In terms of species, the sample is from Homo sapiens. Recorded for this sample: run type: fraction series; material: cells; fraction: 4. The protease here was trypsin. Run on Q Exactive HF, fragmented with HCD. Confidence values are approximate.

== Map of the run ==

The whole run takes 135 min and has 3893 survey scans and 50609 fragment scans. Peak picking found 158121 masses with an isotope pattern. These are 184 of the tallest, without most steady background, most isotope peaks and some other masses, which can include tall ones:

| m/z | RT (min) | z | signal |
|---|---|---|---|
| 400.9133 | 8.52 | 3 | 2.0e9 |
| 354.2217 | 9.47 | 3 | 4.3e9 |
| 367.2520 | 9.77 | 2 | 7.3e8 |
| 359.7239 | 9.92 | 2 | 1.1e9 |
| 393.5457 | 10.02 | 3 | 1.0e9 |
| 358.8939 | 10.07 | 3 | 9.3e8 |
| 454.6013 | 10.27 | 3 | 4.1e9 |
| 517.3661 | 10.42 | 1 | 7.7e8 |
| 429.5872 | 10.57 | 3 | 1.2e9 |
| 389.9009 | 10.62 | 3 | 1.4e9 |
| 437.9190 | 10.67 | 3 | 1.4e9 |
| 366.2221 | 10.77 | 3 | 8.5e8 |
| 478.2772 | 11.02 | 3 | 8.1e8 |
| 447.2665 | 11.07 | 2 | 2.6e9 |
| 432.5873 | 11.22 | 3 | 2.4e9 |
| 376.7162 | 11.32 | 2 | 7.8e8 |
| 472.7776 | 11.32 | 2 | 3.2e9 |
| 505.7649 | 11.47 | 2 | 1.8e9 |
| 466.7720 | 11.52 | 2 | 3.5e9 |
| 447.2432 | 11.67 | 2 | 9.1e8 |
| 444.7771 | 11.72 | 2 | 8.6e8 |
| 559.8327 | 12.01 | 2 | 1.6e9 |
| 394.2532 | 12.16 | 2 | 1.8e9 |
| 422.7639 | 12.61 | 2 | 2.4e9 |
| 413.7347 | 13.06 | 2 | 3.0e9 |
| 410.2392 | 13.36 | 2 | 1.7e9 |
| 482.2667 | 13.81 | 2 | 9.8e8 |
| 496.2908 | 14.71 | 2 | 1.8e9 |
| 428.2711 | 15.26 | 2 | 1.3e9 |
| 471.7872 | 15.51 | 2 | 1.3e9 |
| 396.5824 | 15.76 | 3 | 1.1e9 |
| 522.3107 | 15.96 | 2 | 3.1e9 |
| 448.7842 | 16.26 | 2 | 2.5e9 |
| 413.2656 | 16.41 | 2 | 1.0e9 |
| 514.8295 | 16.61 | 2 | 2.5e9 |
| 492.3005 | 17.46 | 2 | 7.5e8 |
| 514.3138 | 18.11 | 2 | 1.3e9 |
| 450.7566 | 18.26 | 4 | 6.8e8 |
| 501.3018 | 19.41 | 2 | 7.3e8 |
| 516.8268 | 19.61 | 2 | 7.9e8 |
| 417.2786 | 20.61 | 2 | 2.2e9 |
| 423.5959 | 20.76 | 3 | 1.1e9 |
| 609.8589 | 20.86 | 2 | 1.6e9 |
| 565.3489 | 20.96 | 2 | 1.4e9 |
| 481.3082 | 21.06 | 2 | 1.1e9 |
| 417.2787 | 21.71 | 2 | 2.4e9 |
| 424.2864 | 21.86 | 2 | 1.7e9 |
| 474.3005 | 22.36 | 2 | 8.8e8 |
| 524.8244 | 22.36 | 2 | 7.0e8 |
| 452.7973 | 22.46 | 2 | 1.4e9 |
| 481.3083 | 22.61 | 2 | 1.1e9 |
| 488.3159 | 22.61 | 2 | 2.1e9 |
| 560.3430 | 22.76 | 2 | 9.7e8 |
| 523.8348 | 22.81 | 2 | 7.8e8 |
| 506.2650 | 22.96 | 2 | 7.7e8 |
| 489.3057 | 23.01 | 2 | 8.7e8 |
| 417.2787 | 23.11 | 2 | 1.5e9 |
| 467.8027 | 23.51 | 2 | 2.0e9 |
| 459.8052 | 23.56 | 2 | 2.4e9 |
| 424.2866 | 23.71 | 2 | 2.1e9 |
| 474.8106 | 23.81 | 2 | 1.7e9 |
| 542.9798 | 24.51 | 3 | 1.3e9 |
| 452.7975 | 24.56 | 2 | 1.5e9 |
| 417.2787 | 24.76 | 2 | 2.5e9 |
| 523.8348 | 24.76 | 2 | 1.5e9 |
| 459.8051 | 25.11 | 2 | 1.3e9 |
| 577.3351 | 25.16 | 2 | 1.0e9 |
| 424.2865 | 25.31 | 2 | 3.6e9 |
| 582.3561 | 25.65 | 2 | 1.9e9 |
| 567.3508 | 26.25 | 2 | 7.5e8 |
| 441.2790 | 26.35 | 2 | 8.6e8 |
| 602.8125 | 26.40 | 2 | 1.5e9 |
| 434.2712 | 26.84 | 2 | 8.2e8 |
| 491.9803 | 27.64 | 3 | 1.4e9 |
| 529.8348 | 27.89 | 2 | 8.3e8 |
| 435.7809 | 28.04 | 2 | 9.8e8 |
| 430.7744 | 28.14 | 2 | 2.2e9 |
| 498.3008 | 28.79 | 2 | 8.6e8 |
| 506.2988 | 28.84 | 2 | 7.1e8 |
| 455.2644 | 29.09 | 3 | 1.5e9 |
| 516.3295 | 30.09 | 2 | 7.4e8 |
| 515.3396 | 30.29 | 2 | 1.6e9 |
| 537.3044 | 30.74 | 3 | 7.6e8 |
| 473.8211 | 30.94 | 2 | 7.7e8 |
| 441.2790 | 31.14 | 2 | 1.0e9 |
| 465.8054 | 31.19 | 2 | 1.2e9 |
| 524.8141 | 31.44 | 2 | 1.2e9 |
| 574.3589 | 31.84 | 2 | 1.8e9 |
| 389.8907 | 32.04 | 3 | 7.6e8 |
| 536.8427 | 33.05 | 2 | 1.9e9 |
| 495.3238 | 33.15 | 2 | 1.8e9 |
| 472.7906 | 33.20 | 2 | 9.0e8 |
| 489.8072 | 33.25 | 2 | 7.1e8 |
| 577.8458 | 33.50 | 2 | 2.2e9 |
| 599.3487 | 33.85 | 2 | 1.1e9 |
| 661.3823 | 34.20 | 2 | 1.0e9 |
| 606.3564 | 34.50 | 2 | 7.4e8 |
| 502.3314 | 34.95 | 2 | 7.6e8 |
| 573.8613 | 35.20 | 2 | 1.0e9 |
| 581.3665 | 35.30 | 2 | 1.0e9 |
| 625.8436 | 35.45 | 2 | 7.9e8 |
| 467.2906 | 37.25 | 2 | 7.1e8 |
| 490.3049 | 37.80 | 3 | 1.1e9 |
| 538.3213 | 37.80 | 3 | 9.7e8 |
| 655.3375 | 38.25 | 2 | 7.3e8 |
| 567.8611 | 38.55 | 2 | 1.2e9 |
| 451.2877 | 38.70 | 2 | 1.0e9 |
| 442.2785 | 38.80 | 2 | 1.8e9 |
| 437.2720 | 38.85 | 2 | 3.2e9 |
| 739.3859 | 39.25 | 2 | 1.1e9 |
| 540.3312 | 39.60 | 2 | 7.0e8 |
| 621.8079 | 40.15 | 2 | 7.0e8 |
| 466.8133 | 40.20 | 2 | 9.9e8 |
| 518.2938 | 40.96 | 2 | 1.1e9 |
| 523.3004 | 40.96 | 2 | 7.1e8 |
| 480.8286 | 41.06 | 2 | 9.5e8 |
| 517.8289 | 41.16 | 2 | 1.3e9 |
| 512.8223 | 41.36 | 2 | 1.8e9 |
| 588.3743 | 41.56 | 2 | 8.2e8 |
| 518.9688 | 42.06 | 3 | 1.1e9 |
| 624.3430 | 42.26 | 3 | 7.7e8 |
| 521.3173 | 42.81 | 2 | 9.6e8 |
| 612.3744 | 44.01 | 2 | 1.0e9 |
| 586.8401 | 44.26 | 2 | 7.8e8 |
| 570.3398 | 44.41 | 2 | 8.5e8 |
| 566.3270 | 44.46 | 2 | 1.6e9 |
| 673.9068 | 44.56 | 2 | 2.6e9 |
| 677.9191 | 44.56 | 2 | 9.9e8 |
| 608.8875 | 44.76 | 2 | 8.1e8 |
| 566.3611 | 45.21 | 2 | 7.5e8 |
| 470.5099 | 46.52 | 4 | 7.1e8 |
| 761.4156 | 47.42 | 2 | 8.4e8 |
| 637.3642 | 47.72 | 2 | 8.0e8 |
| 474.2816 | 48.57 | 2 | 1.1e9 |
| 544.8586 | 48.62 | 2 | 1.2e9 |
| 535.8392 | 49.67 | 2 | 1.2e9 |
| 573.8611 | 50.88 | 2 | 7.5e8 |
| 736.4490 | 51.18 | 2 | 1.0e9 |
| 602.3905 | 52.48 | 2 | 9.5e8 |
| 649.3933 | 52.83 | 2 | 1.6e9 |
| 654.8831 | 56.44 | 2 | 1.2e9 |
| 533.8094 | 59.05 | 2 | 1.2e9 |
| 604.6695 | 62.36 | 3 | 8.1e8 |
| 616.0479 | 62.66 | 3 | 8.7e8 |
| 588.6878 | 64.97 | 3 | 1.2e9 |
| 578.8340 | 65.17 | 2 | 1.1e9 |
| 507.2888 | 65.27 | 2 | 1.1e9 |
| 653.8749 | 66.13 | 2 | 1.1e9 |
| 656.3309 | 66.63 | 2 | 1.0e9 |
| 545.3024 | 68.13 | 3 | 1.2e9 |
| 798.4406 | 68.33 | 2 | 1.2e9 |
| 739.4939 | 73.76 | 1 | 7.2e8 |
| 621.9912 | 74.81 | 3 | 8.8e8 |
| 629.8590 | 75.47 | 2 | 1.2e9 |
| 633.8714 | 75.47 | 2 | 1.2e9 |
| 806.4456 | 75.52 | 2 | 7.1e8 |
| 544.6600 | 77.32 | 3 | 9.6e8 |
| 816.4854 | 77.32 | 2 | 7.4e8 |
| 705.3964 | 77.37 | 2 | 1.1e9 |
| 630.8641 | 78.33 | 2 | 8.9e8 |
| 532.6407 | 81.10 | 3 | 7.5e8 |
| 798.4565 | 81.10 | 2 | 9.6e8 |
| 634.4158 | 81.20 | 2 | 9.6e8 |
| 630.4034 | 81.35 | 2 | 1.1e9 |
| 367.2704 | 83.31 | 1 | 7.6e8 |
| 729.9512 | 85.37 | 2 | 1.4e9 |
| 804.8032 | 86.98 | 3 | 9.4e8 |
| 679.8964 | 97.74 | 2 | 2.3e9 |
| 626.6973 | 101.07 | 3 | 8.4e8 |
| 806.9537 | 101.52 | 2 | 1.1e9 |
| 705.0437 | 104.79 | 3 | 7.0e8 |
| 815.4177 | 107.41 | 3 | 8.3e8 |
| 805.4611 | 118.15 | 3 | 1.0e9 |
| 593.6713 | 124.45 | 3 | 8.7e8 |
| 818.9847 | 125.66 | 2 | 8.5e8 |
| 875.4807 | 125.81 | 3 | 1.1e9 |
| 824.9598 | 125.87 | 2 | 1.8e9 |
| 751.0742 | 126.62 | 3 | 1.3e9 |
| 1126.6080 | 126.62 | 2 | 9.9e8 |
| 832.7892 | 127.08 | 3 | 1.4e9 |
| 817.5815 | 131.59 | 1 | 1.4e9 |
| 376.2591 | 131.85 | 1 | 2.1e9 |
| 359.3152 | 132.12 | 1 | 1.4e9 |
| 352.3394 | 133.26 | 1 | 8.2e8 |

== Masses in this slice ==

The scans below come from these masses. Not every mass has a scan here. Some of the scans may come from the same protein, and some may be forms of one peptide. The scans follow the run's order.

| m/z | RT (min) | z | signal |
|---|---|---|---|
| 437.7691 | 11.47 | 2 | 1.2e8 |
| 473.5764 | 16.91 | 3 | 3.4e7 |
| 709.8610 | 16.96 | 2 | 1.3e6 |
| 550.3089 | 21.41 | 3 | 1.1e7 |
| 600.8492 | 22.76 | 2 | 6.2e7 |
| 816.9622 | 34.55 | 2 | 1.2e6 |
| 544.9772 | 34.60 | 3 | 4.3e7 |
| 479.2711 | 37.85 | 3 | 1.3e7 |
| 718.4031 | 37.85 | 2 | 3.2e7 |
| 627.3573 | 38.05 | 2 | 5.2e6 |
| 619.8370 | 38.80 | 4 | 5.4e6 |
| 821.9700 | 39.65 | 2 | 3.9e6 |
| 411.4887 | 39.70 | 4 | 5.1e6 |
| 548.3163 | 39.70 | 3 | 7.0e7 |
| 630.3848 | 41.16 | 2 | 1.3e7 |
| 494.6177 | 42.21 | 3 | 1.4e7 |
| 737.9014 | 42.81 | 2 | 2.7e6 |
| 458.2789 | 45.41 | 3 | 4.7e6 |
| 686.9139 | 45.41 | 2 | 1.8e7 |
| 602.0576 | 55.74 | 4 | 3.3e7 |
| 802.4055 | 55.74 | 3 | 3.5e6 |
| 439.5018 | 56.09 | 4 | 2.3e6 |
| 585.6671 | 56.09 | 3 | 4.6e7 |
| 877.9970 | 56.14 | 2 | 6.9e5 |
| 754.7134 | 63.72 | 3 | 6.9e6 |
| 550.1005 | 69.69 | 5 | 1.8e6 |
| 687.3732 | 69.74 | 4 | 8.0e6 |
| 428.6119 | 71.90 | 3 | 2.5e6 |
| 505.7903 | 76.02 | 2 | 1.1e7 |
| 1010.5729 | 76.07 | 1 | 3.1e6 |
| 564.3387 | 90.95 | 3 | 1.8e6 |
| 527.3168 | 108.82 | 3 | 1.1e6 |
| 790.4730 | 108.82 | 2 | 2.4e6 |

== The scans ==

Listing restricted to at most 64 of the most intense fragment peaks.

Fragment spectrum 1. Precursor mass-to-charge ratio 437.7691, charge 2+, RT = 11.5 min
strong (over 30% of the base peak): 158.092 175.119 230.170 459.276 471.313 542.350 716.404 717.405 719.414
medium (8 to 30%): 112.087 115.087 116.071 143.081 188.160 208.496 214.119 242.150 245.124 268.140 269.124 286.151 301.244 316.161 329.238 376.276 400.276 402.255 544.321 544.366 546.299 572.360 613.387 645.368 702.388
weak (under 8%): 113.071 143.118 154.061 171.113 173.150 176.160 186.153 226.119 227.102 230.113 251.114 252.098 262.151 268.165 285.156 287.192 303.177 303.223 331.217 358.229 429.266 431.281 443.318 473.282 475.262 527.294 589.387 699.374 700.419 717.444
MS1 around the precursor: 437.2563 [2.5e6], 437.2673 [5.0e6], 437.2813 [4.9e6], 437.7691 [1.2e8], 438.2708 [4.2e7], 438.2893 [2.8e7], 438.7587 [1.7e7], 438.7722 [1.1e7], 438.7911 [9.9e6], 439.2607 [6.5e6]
Fragment assignments: Imm-R-NH3 112.087; y1-NH3 158.092; y1 175.119; internal AAA 214.119; internal AAS 230.113; cleaved tag 230.170; y2-NH3 245.124; y2 262.151; internal AAAA 285.156; a1 301.244; y3-NH3 316.161; b1 329.238; b2 400.276; a3 443.318; b3 471.313; y5 475.262; b4 542.350; y6 546.299; b5 613.387; b6 700.419
Best hit: [+229.1629]-VAAAASR 0.99
Source protein: Atlastin-3 (ATL3, Q6DD88)

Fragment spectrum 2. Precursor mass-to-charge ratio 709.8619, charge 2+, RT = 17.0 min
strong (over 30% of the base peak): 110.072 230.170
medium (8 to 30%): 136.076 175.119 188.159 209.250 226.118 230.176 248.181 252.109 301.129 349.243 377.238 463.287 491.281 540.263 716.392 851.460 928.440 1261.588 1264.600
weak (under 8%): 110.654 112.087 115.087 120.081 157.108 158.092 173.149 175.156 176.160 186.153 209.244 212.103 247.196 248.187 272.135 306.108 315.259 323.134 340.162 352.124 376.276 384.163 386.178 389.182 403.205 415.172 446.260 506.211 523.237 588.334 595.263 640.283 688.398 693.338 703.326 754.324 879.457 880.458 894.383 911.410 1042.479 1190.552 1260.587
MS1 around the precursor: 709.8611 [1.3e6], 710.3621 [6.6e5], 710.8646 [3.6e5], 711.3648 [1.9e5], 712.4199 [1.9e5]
Fragment assignments: Imm-H 110.072; Imm-R-NH3 112.087; Imm-F 120.081; Imm-Y 136.076; y1-H2O 157.108; y1-NH3 158.092; y1 175.119; internal NP 212.103; internal PQ 226.118; cleaved tag 230.170; internal HN 252.109; y2-NH3 272.135; internal YH 301.129; internal NPQ 340.162; a1 349.243; b1 377.238; y3-NH3 386.178; internal PQY 389.182; y3 403.205; internal YHN 415.172; a2 463.287; b2 491.281; y4-NH3 523.237; y4 540.263; b3 588.334; internal PQYHN 640.283; a4 688.398; y5 703.326; b4 716.392; internal PQYHNN 754.324; a5 851.460; b5 879.457; b5 13C 880.458; y7-NH3 911.410; y7 928.440; y8 1042.479
Best hit: [+229.1629]-FNPQYHNNR 0.99
Source protein: SPATS2-like protein (SPATS2L, Q9NUQ6)

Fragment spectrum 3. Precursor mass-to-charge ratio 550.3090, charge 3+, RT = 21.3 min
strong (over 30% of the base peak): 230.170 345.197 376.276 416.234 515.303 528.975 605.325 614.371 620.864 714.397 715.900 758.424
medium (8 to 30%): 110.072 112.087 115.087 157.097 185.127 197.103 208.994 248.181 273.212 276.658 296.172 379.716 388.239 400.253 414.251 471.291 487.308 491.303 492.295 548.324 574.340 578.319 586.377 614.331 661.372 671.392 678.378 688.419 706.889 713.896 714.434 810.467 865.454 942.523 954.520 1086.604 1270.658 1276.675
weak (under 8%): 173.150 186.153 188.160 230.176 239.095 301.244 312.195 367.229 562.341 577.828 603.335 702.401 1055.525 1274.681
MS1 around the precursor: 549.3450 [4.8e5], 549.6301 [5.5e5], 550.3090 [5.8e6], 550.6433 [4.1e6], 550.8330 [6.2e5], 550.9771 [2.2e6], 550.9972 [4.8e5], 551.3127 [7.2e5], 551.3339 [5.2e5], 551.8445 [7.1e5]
Fragment assignments: Imm-R-NH3 112.087; cleaved tag 230.170; b1 345.197; y1 376.276; a2 388.239; b6++ 414.251; b2 416.234; a3 487.308; y2 491.303; b3 515.303; precursor-CH4SO+++ 528.975; y3-CH4SO 574.340; a4 586.377; b4 614.371; y4-CH4SO 661.372; b5 671.392; y5-CH4SO 758.424; b6-NH3 810.467
Best hit: [+229.1629]-DAVVGRPSM[+15.9949]DK[+229.1629] 0.99
Source protein: Atlastin-3 (ATL3, Q6DD88)

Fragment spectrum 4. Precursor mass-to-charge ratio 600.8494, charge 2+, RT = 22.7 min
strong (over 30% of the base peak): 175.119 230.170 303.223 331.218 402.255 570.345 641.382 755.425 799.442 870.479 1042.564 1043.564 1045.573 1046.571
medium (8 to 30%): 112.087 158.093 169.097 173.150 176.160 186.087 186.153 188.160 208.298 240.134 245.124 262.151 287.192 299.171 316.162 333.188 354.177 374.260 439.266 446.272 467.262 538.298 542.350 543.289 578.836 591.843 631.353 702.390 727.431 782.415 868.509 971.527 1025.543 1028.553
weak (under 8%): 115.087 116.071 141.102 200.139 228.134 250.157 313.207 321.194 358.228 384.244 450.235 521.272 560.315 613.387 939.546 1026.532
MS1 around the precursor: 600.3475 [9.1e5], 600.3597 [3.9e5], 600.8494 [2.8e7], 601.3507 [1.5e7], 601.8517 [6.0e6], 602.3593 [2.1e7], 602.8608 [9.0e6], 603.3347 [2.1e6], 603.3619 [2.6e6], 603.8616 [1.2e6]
Fragment assignments: Imm-R-NH3 112.087; internal AP-CO 141.102; y1-NH3 158.093; internal AP 169.097; y1 175.119; internal AN 186.087; internal NL-CO 200.139; internal NL 228.134; cleaved tag 230.170; internal APA 240.134; y2-NH3 245.124; y2 262.151; internal ANL 299.171; a1 303.223; y3-NH3 316.162; b1 331.218; y3 333.188; internal PAAN 354.177; a2 374.260; b2-H2O 384.244; b2 402.255; y4 446.272; internal PAANL 467.262; internal PAANLA 538.298; a4 542.350; y5-NH3 543.289; y5 560.315; b4 570.345; precursor-H2O++ 591.843; a5 613.387; y6 631.353; b5 641.382; y7 702.390; a6 727.431; b6 755.425; y8-NH3 782.415; y8 799.442; b7 868.509; y9 870.479; b8 939.546
Best hit: [+229.1629]-TAPAANLASR 0.99
Source protein: Serine/arginine repetitive matrix protein 2 (SRRM2, Q9UQ35)

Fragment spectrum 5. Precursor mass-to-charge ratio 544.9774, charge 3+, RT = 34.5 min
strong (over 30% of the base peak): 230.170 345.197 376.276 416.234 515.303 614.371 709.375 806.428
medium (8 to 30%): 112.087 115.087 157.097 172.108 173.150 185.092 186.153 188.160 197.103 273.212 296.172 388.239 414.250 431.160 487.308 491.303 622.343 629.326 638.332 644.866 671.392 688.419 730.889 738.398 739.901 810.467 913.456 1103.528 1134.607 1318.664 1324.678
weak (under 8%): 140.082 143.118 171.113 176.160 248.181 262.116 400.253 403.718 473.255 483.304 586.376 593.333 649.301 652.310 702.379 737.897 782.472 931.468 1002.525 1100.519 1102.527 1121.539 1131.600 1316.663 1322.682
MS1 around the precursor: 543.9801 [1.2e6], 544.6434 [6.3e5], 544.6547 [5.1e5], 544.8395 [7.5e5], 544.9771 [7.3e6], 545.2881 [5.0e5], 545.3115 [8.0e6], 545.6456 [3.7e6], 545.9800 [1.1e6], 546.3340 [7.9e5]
Relative to scan 3, the neutral mass is about 15.99 Da lighter. Recurring here: that scan's b1, b2, b3, b4, b5, b6++, y1 and y2.
Fragment assignments: Imm-R-NH3 112.087; internal AV-CO 143.118; internal VG 157.097; internal AV 171.113; internal PS 185.092; cleaved tag 230.170; b1 345.197; y1 376.276; a2 388.239; y5++ 403.718; b6++ 414.250; b2 416.234; internal PSMD 431.160; y6-NH3++ 473.255; a3 487.308; y2 491.303; b3 515.303; a4 586.376; b4 614.371; y3 622.343; b10++ 629.326; y10++ 644.866; b5 671.392; y4 709.375; y5 806.428; b6-NH3 810.467; y7-NH3 1002.525
Best hit: [+229.1629]-DAVVGRPSMDK[+229.1629] 0.99
Source protein: Atlastin-3 (ATL3, Q6DD88)

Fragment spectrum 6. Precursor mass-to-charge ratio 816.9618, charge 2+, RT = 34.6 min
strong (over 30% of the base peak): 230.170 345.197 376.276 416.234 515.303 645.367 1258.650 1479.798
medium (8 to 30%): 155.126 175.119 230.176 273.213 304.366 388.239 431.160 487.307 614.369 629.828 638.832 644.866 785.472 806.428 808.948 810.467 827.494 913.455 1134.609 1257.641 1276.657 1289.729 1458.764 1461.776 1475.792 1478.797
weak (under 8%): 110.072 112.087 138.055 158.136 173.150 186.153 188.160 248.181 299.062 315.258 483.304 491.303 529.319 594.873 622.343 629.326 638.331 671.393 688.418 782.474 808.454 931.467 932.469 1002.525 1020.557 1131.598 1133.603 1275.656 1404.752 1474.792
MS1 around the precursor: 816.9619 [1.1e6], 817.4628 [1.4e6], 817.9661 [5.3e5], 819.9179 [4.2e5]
The same neutral mass as scan 5, in a different charge state and at about the same time. Recurring here: scan 5's b4, b5, b10++, y1, y2, y3, y5 and y10++.
Fragment assignments: Imm-R-NH3 112.087; cleaved tag 230.170; b1 345.197; y1 376.276; a2 388.239; b2 416.234; internal PSMD 431.160; a3 487.307; y2 491.303; b3 515.303; b4 614.369; y3 622.343; b10++ 629.326; y10++ 644.866; b5 671.393; y5 806.428; precursor-NH3++ 808.454; b6-NH3 810.467; b6 827.494; y7-NH3 1002.525; b10 1257.641
Best hit: [+229.1629]-DAVVGRPSMDK[+229.1629] 0.99
Source protein: Atlastin-3 (ATL3, Q6DD88)

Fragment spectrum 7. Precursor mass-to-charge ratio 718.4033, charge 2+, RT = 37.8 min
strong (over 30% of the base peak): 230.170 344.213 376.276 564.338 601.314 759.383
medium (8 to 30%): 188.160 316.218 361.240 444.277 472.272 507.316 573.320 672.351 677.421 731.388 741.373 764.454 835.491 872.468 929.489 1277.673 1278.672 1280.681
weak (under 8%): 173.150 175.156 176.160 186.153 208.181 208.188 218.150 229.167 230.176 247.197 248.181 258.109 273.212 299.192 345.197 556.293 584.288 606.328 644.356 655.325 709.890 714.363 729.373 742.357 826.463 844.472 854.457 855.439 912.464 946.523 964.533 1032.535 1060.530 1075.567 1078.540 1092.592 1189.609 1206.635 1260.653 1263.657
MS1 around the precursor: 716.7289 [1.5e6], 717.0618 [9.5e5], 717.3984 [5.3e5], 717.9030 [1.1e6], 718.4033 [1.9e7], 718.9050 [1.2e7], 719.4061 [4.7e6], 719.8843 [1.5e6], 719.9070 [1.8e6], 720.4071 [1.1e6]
Fragment assignments: cleaved tag 230.170; internal QE 258.109; a1 316.218; b1 344.213; y1 376.276; a2 444.277; b2 472.272; y2 507.316; y3 564.338; a3 573.320; b3-NH3 584.288; b3 601.314; a4 644.356; b4-NH3 655.325; b4 672.351; y4 677.421; precursor-NH3++ 709.890; a5 731.388; b5-H2O 741.373; b5-NH3 742.357; b5 759.383; y5 764.454; y6 835.491; a6 844.472; b6-H2O 854.457; b6-NH3 855.439; b6 872.468; b7-NH3 912.464; b7 929.489; y7-H2O 946.523; y7 964.533; a8 1032.535; b8 1060.530; y8-NH3 1075.567; y8 1092.592
Best hit: [+229.1629]-NQEASLGMK[+229.1629] 0.99
Source protein: SPATS2-like protein (SPATS2L, Q9NUQ6)

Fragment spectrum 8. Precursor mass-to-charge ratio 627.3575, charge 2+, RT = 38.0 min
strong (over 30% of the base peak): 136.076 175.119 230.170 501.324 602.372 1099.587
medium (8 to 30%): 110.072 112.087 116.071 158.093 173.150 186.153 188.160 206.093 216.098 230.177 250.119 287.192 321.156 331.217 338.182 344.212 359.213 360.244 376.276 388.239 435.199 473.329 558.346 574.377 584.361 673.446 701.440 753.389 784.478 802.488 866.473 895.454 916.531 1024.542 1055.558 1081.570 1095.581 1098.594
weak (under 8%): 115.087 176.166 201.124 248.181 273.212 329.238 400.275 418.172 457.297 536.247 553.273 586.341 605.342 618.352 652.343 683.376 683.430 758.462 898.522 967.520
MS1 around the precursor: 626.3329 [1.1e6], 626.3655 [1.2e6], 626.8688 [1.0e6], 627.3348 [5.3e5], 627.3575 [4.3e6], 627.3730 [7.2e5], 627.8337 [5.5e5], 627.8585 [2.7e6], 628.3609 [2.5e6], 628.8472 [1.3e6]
Fragment assignments: Imm-R-NH3 112.087; Imm-Y 136.076; y1-NH3 158.093; y1 175.119; internal TV 201.124; internal TN 216.098; cleaved tag 230.170; b1 287.192; y2-NH3 321.156; y2 338.182; a2 360.244; b2 388.239; y3-NH3 435.199; a3 473.329; b3 501.324; y4-NH3 536.247; y4 553.273; a4 574.377; b4-H2O 584.361; b4 602.372; precursor-H2O++ 618.352; y5 652.343; a5 673.446; b5-H2O 683.430; b5 701.440; y6 753.389; b6-H2O 784.478; b6 802.488; y7 866.473; b7-H2O 898.522; b7 916.531; y8 967.520
Best hit: [+229.1629]-GTLTVTNYR 0.99
Source protein: Phosphatidylinositol-3,5-bisphosphate 3-phosphatase MTMR2 (MTMR2, Q13614)

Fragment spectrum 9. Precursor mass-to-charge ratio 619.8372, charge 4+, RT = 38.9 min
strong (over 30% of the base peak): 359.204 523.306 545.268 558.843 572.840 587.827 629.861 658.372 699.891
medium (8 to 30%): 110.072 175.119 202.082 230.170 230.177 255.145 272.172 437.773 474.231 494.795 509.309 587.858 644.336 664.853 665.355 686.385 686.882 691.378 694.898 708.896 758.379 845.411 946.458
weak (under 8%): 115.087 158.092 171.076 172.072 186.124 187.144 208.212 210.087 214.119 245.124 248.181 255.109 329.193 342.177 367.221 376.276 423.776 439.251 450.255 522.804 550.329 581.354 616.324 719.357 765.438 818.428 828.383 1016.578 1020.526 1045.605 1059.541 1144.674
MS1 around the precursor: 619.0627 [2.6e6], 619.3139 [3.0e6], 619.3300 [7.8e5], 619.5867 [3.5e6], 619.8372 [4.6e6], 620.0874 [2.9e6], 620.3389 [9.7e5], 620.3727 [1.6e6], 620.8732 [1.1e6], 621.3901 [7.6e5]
Fragment assignments: y1-NH3 158.092; internal NG 172.072; y1 175.119; internal VN-CO 186.124; internal SN 202.082; internal VN 214.119; cleaved tag 230.170; y2-NH3 255.145; y2 272.172; y3-NH3 342.177; y3 359.204; b4++ 437.773; y4 474.231; b5++ 494.795; b6++ 523.306; y5 545.268; b7++ 572.840; b8++ 629.861; y6 644.336; b9++ 658.372; b10-H2O++ 699.891; b10++ 708.896; y7 758.379; b11++ 765.438; y8-NH3 828.383; y8 845.411; y9 946.458; b6 1045.605; y10 1059.541; b7 1144.674
Best hit: [+229.1629]-K[+229.1629]GTENGVNGTLTSNVADSPR picked at isotope +1 0.99
Source protein: Translocating chain-associated membrane protein 1 (TRAM1, Q15629)

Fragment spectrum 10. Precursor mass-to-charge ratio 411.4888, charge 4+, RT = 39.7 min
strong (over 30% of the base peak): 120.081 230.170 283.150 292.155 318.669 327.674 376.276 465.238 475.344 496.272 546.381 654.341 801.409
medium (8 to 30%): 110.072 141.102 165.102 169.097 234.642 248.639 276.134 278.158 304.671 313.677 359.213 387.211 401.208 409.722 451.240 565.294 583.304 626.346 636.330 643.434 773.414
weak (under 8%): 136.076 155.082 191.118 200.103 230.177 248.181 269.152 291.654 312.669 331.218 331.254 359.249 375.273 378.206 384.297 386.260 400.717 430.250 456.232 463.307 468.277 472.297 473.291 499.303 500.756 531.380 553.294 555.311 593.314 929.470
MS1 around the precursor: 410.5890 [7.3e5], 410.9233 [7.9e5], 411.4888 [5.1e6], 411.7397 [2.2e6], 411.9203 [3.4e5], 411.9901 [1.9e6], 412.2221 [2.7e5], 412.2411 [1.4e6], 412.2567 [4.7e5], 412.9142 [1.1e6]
Fragment assignments: Imm-H 110.072; Imm-F 120.081; internal AP-CO 141.102; internal AP 169.097; internal QA 200.103; cleaved tag 230.170; b2++ 248.639; internal FQ 276.134; b3-H2O++ 283.150; b3++ 292.155; b4-H2O++ 318.669; b4++ 327.674; a1 331.218; b1 359.213; y1-NH3 359.249; y1 376.276; b5++ 401.208; b6-H2O++ 456.232; b6++ 465.238; a2 468.277; y2 475.344; b2 496.272; b7++ 500.756; y3 546.381; a3 555.311; b3-H2O 565.294; b3 583.304; a4 626.346; b4-H2O 636.330; y4 643.434; b4 654.341; a5 773.414; b5 801.409; b6 929.470
Best hit: [+229.1629]-EHSAFQAPAVK[+229.1629] 0.99
Source protein: Translocating chain-associated membrane protein 1 (TRAM1, Q15629)

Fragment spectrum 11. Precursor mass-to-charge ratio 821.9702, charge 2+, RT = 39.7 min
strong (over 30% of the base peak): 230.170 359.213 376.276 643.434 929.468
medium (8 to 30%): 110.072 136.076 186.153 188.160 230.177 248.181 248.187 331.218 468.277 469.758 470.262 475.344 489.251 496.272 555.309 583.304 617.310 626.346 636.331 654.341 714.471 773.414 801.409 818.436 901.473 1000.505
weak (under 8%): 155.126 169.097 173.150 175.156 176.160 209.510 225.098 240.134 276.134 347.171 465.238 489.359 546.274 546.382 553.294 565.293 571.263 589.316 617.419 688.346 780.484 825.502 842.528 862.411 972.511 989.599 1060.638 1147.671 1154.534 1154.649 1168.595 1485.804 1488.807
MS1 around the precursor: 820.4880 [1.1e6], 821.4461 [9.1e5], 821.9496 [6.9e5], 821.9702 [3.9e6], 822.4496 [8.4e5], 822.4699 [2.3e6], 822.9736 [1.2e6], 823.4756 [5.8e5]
The same neutral mass as scan 10, in a different charge state and at about the same time. Recurring here: that scan's b4, b5, b6, b6++, y1, y2, y3 and y4.
Fragment assignments: Imm-H 110.072; internal AP 169.097; internal HS 225.098; cleaved tag 230.170; internal APA 240.134; internal FQ 276.134; a1 331.218; internal AFQ 347.171; b1 359.213; y1 376.276; b6++ 465.238; a2 468.277; y2 475.344; b2 496.272; y3 546.382; a3 555.309; b3-H2O 565.293; b3 583.304; a4 626.346; b4-H2O 636.331; y4 643.434; b4 654.341; y5 714.471; a5 773.414; b5 801.409; y6-NH3 825.502; y6 842.528; a6 901.473; b6 929.468; a7 972.511; y7 989.599; b7 1000.505; y8 1060.638; y9 1147.671; b9 1168.595
Best hit: [+229.1629]-EHSAFQAPAVK[+229.1629] 0.99
Source protein: Translocating chain-associated membrane protein 1 (TRAM1, Q15629)

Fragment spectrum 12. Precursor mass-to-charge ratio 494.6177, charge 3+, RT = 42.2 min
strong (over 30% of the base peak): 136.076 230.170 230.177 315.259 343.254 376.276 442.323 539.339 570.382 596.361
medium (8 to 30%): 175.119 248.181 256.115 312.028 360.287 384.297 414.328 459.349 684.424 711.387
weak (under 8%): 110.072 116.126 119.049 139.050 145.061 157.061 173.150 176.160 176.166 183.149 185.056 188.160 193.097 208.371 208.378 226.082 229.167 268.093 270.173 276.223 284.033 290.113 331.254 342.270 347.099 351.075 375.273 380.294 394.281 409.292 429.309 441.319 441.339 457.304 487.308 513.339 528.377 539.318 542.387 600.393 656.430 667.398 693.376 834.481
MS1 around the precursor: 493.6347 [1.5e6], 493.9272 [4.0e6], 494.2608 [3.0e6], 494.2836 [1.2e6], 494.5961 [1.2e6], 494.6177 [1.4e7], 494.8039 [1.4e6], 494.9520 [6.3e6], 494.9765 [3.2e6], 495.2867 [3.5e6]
Fragment assignments: none made
Best hit: no peptide assigned

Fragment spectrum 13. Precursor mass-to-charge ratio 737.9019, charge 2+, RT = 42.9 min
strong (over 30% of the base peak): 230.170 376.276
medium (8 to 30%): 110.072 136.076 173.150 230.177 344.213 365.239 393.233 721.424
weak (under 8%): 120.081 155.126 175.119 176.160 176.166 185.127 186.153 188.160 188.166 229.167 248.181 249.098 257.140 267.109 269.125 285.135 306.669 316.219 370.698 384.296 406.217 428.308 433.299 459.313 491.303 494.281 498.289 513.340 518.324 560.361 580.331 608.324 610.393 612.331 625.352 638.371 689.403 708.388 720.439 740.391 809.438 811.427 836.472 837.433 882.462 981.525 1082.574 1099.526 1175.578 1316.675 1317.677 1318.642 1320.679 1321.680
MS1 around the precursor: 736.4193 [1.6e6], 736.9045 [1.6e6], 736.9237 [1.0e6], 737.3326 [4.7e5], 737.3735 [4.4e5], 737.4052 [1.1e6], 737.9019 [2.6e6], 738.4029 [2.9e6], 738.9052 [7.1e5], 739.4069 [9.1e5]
Fragment assignments: Imm-F 120.081; Imm-Y 136.076; cleaved tag 230.170; a1 365.239; y1 376.276; b1 393.233; y2 491.303; b2 494.281; a3 580.331; b3 608.324; y3 638.371; a5 809.438; b5 837.433; y6 981.525; y7 1082.574; b7 1099.526
Best hit: [+229.1629]-YTNQTFDK[+229.1629] 0.99
Source protein: DNA-directed RNA polymerase III subunit RPC2 (POLR3B, Q9NW08)
Likely also present: [+229.1629]-NPGNQAAYEHFETM[+15.9949]K[+229.1629], charge 3, m/z 737.70; its peaks: b3 498.289; b4 612.331; b5 740.391; b6 811.427; b7 882.462

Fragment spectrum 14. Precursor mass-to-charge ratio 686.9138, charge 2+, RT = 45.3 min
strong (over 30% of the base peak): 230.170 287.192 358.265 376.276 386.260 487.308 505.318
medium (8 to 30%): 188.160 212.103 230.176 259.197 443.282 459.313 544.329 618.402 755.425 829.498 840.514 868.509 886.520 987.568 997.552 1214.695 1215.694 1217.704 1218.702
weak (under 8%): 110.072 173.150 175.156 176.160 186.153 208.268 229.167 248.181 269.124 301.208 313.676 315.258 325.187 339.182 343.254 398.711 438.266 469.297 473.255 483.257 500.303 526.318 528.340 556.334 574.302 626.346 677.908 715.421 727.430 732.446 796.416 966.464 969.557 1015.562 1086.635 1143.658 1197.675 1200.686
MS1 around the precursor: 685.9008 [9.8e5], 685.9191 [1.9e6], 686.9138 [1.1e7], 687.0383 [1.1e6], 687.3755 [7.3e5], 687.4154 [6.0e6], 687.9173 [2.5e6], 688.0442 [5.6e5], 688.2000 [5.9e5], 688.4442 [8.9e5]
Fragment assignments: internal PN 212.103; cleaved tag 230.170; a1 259.197; internal GPN 269.124; b1 287.192; internal PNI 325.187; a2 358.265; y1 376.276; b2 386.260; a3 459.313; b3-H2O 469.297; b3 487.308; y2 505.318; b4-H2O 526.318; b4 544.329; y3 618.402; precursor-H2O++ 677.908; y4-NH3 715.421; a6 727.430; y4 732.446; b6 755.425; y5 829.498; a7 840.514; b7 868.509; y6 886.520; y7-H2O 969.557; y7 987.568; b8 997.552; y8 1086.635
Best hit: [+229.1629]-GVTGPNIEK[+229.1629] 0.99
Source protein: a variant or close relative of SPATS2-like protein (SPATS2L, Q9NUQ6)

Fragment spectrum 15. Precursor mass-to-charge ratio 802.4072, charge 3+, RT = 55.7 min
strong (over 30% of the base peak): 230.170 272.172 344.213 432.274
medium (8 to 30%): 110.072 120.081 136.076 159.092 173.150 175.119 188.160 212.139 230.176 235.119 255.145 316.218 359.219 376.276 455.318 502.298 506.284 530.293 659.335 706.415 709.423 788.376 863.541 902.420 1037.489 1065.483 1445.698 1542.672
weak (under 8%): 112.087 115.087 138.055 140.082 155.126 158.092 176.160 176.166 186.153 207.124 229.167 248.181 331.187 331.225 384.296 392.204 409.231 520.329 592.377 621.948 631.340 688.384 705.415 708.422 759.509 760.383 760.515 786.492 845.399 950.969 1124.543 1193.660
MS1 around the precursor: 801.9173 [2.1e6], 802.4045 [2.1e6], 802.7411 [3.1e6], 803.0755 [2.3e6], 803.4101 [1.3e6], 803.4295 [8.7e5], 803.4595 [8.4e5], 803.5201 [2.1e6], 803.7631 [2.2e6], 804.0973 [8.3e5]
Fragment assignments: Imm-H 110.072; Imm-R-NH3 112.087; Imm-F 120.081; Imm-Y 136.076; y1-NH3 158.092; Imm-W 159.092; y1 175.119; internal PH-CO 207.124; cleaved tag 230.170; internal PH 235.119; y2-NH3 255.145; y2 272.172; a1 316.218; b1 344.213; y3-NH3 392.204; y3 409.231; y5++ 432.274; internal K[+229.1629]P 455.318; a2 502.298; y4 506.284; b2 530.293; internal K[+229.1629]PH 592.377; a3 631.340; b3 659.335; internal NTDK[+229.1629] 688.384; a4 760.383; b4 788.376; b5 845.399; y5 863.541; b6 902.420; a7 1037.489; b7 1065.483; y8 1193.660; b11 1542.672
Best hit: [+229.1629]-NWEEGGYFNTDK[+229.1629]PHPR 0.99
Source protein: Fatty acid CoA ligase Acsl3 (ACSL3, O95573)

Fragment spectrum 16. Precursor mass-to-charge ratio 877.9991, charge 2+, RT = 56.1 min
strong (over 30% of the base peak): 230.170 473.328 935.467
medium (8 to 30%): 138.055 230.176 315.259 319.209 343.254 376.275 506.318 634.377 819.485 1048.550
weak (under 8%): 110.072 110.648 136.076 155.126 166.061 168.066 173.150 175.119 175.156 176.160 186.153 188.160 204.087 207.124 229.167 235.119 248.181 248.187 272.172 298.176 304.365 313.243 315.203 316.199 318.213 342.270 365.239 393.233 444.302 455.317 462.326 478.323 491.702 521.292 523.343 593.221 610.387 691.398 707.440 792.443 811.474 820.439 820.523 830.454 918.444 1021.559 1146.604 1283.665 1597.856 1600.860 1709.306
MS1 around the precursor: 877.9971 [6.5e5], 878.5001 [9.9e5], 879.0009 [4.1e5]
Fragment assignments: Imm-H 110.072; Imm-Y 136.076; internal PH-CO 207.124; cleaved tag 230.170; internal PH 235.119; a1 315.259; b1 343.254; y1 376.275; y2-H2O 455.317; y2 473.328; a2 478.323; b2 506.318; y3 610.387; b3 634.377; b4 691.398; y4 707.440; a5 792.443; b5 820.439; y5 820.523; b6-NH3 918.444; b6 935.467; b7 1048.550
Best hit: [+229.1629]-IYQGEDLPHPK[+229.1629] 0.99
Source protein: Atlastin-3 (ATL3, Q6DD88)

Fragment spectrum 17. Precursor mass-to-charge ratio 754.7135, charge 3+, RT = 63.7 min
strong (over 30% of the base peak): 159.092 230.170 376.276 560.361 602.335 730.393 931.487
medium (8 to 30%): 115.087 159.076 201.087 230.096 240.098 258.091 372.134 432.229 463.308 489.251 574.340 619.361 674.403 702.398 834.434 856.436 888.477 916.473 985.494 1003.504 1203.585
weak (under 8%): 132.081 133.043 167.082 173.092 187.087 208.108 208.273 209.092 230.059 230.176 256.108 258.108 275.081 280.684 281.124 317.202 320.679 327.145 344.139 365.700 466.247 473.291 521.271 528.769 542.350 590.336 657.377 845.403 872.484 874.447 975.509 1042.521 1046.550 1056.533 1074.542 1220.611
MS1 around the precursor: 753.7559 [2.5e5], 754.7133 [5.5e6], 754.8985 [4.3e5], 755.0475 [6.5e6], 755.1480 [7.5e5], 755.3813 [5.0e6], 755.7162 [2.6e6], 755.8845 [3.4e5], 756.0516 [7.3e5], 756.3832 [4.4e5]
Fragment assignments: Imm-C(cam) 133.043; internal SA 159.076; Imm-W 159.092; internal AE-CO 173.092; internal AE 201.087; internal PC[+57.0215]-CO 230.096; cleaved tag 230.170; internal EQ-H2O 240.098; internal PC[+57.0215] 258.091; internal EQ 258.108; internal C[+57.0215]N 275.081; y3++ 280.684; b1 317.202; internal PC[+57.0215]N 372.134; y1 376.276; b2 432.229; y2 463.308; y6++ 466.247; b3 489.251; y7-H2O++ 521.271; y3-H2O 542.350; y3 560.361; a4 574.340; b4 602.335; y4-NH3 657.377; y4 674.403; a5 702.398; b5 730.393; y5 834.434; a6 888.477; b6 916.473; y6 931.487; a7 975.509; b7-H2O 985.494; b7 1003.504; y7-NH3 1042.521; a8 1046.550; b8-H2O 1056.533; b8 1074.542; b9 1203.585
Best hit: [+229.1629]-SDGLQWSAEQPC[+57.0215]NPSK[+229.1629] 0.99
Source protein: SPATS2-like protein (SPATS2L, Q9NUQ6)

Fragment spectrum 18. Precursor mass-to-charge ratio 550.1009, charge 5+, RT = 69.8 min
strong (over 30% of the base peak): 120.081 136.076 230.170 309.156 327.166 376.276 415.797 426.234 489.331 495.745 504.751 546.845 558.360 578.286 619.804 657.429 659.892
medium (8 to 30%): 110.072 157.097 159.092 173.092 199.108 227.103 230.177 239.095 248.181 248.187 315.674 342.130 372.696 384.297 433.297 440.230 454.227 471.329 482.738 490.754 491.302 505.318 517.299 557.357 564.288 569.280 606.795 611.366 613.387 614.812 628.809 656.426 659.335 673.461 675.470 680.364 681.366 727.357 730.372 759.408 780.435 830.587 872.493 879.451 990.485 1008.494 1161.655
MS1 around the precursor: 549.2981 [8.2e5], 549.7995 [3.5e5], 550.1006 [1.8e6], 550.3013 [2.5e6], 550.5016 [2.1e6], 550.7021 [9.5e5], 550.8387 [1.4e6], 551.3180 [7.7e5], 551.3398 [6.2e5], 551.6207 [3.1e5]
Fragment assignments: Imm-F 120.081; Imm-Y 136.076; internal TA 173.092; internal TP 199.108; internal PE 227.103; cleaved tag 230.170; b3++ 315.674; internal PED 342.130; b5++ 372.696; y1 376.276; y3++ 415.797; b6++ 454.227; y4++ 489.331; b7-H2O++ 495.745; b7++ 504.751; y5++ 546.845; b8-H2O++ 569.280; b8++ 578.286; y6++ 611.366; b9-H2O++ 619.804; b9++ 628.809; y7++ 659.892; b5-NH3 727.357; y3 830.587; b7-H2O 990.485; b7 1008.494
Best hit: [+229.1629]-REDGGYTFTATPEDFPK[+229.1629]K[+229.1629] 0.99
Source protein: Transducin beta-like protein 2 (TBL2, Q9Y4P3)

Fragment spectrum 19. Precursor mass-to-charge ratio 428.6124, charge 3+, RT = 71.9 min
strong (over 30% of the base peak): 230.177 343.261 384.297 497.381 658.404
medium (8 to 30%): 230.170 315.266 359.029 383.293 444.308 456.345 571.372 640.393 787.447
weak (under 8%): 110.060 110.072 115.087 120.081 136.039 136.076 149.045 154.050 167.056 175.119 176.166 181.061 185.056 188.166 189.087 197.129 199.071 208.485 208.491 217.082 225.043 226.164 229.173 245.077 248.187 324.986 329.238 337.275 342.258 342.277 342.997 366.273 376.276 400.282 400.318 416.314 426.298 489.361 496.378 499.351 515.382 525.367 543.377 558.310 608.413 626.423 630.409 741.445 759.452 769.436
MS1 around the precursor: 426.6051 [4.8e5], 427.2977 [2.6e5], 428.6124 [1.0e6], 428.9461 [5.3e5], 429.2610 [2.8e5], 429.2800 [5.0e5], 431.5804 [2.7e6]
Fragment assignments: none made
Best hit: none found

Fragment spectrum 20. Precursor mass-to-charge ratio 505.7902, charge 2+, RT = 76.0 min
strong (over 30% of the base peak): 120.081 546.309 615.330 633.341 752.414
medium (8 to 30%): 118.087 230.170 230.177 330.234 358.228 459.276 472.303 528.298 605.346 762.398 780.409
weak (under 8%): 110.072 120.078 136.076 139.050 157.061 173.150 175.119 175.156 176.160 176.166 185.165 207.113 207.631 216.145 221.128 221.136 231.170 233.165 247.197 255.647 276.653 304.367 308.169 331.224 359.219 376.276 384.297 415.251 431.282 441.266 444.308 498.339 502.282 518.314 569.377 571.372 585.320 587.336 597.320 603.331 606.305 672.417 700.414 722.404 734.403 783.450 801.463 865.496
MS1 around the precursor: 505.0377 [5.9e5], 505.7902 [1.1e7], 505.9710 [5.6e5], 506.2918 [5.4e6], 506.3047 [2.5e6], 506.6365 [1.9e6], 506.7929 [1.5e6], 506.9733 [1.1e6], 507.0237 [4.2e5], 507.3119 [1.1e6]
Fragment assignments: y1 118.087; Imm-F 120.081; cleaved tag 230.170; y2 231.170; a1 330.234; b1 358.228; a2 431.282; b2-H2O 441.266; b2 459.276; a3 518.314; b3-H2O 528.298; b3 546.309; a4 605.346; b4-H2O 615.330; b4 633.341; a5 752.414; b5-H2O 762.398; b5 780.409
Best hit: [+229.1629]-QTSSFLV 0.99
Source protein: Junctional adhesion molecule A (F11R, Q9Y624)

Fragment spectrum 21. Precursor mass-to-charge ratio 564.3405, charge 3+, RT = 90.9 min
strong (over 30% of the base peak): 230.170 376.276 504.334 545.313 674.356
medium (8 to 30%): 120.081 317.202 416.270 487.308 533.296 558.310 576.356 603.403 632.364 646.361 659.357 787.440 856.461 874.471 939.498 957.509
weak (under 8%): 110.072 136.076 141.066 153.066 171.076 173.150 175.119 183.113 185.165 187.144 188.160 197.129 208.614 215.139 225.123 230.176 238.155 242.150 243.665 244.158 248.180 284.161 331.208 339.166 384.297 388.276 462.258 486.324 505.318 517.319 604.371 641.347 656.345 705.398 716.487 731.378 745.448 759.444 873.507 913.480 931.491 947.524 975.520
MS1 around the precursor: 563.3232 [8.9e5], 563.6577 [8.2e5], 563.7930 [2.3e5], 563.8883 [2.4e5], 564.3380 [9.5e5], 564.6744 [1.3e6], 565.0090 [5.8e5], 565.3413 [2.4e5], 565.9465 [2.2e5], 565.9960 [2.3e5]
Fragment assignments: internal TL-CO 187.144; internal TL-H2O 197.129; internal TL 215.139; cleaved tag 230.170; y2-NH3++ 244.158; b1 317.202; y1 376.276; a2 388.276; b2 416.270; y2-H2O 486.324; y2-NH3 487.308; y2 504.334; a3 517.319; b3 545.313; y3 603.403; a4 646.361; b4-H2O 656.345; b4 674.356; y4 716.487; a5 759.444; b5 787.440; b6-H2O 856.461; b6 874.471; a7 947.524; b7-H2O 957.509; b7 975.520
Best hit: [+229.1629]-SVEEISTLVQK[+229.1629] 0.99
Source protein: Large ribosomal subunit protein mL43 (MRPL43, Q8N983)
Likely also present: [+229.1629]-TMAVLQIEAEK[+229.1629], charge 3, m/z 564.33; its peaks: b2 462.258; y2 505.318; b3 533.296; y3 576.356; b4 632.364; y4 705.398; b5 745.448; b6 873.507

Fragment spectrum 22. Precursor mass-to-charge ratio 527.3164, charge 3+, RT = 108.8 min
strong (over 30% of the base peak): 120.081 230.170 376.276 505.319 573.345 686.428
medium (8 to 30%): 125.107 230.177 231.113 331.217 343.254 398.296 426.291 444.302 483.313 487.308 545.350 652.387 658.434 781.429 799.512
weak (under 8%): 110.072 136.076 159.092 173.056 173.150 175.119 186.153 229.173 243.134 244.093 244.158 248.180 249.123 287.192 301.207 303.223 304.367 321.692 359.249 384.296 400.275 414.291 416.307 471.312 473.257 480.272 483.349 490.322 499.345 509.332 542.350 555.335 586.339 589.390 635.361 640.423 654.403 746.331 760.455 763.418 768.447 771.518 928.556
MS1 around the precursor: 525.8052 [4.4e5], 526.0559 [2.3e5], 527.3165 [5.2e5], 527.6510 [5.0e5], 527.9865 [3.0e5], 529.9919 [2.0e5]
Fragment assignments: Imm-F 120.081; cleaved tag 230.170; internal IE 243.134; y2-H2O++ 244.158; a1 303.223; b1 331.217; y1-NH3 359.249; y1 376.276; a2 416.307; b2-H2O 426.291; b2 444.302; y2-H2O 487.308; y2 505.319; a3 545.350; b3-H2O 555.335; b3 573.345; y3-NH3 635.361; y3 652.387; a4 658.434; b4 686.428; y4-H2O 763.418; a5 771.518; y4 781.429; b5 799.512; b6 928.556
Best hit: [+229.1629]-TIELIEFEK[+229.1629] 0.99
Source protein: DNA-directed RNA polymerase III subunit RPC2 (POLR3B, Q9NW08)

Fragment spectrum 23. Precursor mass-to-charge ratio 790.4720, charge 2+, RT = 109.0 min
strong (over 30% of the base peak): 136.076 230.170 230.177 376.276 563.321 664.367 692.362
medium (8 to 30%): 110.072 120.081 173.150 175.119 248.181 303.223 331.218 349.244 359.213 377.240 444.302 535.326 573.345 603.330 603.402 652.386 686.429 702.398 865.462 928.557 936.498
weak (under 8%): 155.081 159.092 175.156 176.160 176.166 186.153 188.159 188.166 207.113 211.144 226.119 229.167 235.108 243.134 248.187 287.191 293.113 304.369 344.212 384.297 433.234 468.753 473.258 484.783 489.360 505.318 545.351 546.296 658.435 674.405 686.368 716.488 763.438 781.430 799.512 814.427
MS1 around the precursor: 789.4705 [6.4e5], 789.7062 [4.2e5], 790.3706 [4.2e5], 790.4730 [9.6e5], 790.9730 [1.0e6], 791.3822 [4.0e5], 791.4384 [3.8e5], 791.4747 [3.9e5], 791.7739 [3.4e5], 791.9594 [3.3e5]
The same neutral mass as scan 22, at another charge and at about the same time. Recurring here: that scan's b3, b4, b5, b6, y1, y2, y3 and y4.
Fragment assignments: Imm-F 120.081; cleaved tag 230.170; a1 303.223; b1 331.218; y1 376.276; b2 444.302; y2 505.318; a3 545.351; b3 573.345; y3 652.386; a4 658.435; b4 686.429; y4 781.430; b5 799.512; b6 928.557
Best hit: [+229.1629]-TIELIEFEK[+229.1629] 0.99
Source protein: DNA-directed RNA polymerase III subunit RPC2 (POLR3B, Q9NW08)

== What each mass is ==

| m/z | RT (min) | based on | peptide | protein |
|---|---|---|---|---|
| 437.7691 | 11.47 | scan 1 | [+229.1629]-VAAAASR | ATL3 |
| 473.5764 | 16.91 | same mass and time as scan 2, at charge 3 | [+229.1629]-FNPQYHNNR | SPATS2L |
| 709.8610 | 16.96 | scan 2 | [+229.1629]-FNPQYHNNR | SPATS2L |
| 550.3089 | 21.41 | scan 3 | [+229.1629]-DAVVGRPSM[+15.9949]DK[+229.1629] | ATL3 |
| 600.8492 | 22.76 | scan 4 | [+229.1629]-TAPAANLASR | SRRM2 |
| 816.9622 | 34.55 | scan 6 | [+229.1629]-DAVVGRPSMDK[+229.1629] | ATL3 |
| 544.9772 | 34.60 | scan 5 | [+229.1629]-DAVVGRPSMDK[+229.1629] | ATL3 |
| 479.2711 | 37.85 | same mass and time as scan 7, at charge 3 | [+229.1629]-NQEASLGMK[+229.1629] | SPATS2L |
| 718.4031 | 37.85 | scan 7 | [+229.1629]-NQEASLGMK[+229.1629] | SPATS2L |
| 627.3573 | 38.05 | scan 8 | [+229.1629]-GTLTVTNYR | MTMR2 |
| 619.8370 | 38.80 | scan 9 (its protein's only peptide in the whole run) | [+229.1629]-K[+229.1629]GTENGVNGTLTSNVADSPR picked at isotope +1 | TRAM1 (rests on one peptide) |
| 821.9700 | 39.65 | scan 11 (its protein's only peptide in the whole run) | [+229.1629]-EHSAFQAPAVK[+229.1629] | TRAM1 (rests on one peptide) |
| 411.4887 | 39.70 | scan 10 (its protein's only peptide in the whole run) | [+229.1629]-EHSAFQAPAVK[+229.1629] | TRAM1 (rests on one peptide) |
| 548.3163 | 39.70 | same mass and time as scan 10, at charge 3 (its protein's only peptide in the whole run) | [+229.1629]-EHSAFQAPAVK[+229.1629] | TRAM1 (rests on one peptide) |
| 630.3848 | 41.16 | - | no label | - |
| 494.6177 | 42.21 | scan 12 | no label | - |
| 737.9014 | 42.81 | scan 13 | [+229.1629]-YTNQTFDK[+229.1629] | POLR3B |
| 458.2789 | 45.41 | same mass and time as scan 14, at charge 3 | [+229.1629]-GVTGPNIEK[+229.1629] | a variant or close relative of SPATS2L |
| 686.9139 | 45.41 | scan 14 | [+229.1629]-GVTGPNIEK[+229.1629] | a variant or close relative of SPATS2L |
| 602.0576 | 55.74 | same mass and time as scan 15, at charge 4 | [+229.1629]-NWEEGGYFNTDK[+229.1629]PHPR | ACSL3 |
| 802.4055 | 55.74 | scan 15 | [+229.1629]-NWEEGGYFNTDK[+229.1629]PHPR | ACSL3 |
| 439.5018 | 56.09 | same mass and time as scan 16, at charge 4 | [+229.1629]-IYQGEDLPHPK[+229.1629] | ATL3 |
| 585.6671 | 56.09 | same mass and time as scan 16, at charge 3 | [+229.1629]-IYQGEDLPHPK[+229.1629] | ATL3 |
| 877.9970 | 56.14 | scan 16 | [+229.1629]-IYQGEDLPHPK[+229.1629] | ATL3 |
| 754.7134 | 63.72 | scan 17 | [+229.1629]-SDGLQWSAEQPC[+57.0215]NPSK[+229.1629] | SPATS2L |
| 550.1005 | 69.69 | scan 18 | [+229.1629]-REDGGYTFTATPEDFPK[+229.1629]K[+229.1629] | TBL2 |
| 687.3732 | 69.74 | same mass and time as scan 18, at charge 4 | [+229.1629]-REDGGYTFTATPEDFPK[+229.1629]K[+229.1629] | TBL2 |
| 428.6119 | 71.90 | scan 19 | no label | - |
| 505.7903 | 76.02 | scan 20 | [+229.1629]-QTSSFLV | F11R |
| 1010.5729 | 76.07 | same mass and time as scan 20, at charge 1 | [+229.1629]-QTSSFLV | F11R |
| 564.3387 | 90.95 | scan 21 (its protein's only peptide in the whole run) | [+229.1629]-SVEEISTLVQK[+229.1629] | MRPL43 (rests on one peptide) |
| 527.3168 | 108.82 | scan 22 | [+229.1629]-TIELIEFEK[+229.1629] | POLR3B |
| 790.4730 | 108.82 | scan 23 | [+229.1629]-TIELIEFEK[+229.1629] | POLR3B |

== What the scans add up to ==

- Scans 1, 3, 5, 6 and 16: 3 peptides of Atlastin-3 (ATL3, Q6DD88). These scans cover residues 7-13, 331-341 and 528-538 of its 541 residues.
- Scans 2, 7, 14 and 17: 4 peptides of SPATS2-like protein (SPATS2L, Q9NUQ6) or of its close relatives.
- Scans 9, 10 and 11: 2 peptides of Translocating chain-associated membrane protein 1 (TRAM1, Q15629). These scans cover residues 325-335 and 348-367 of its 374 residues.
- Scans 13, 22 and 23: 2 peptides of DNA-directed RNA polymerase III subunit RPC2 (POLR3B, Q9NW08). These scans cover residues 724-732 and 782-789 of its 1133 residues.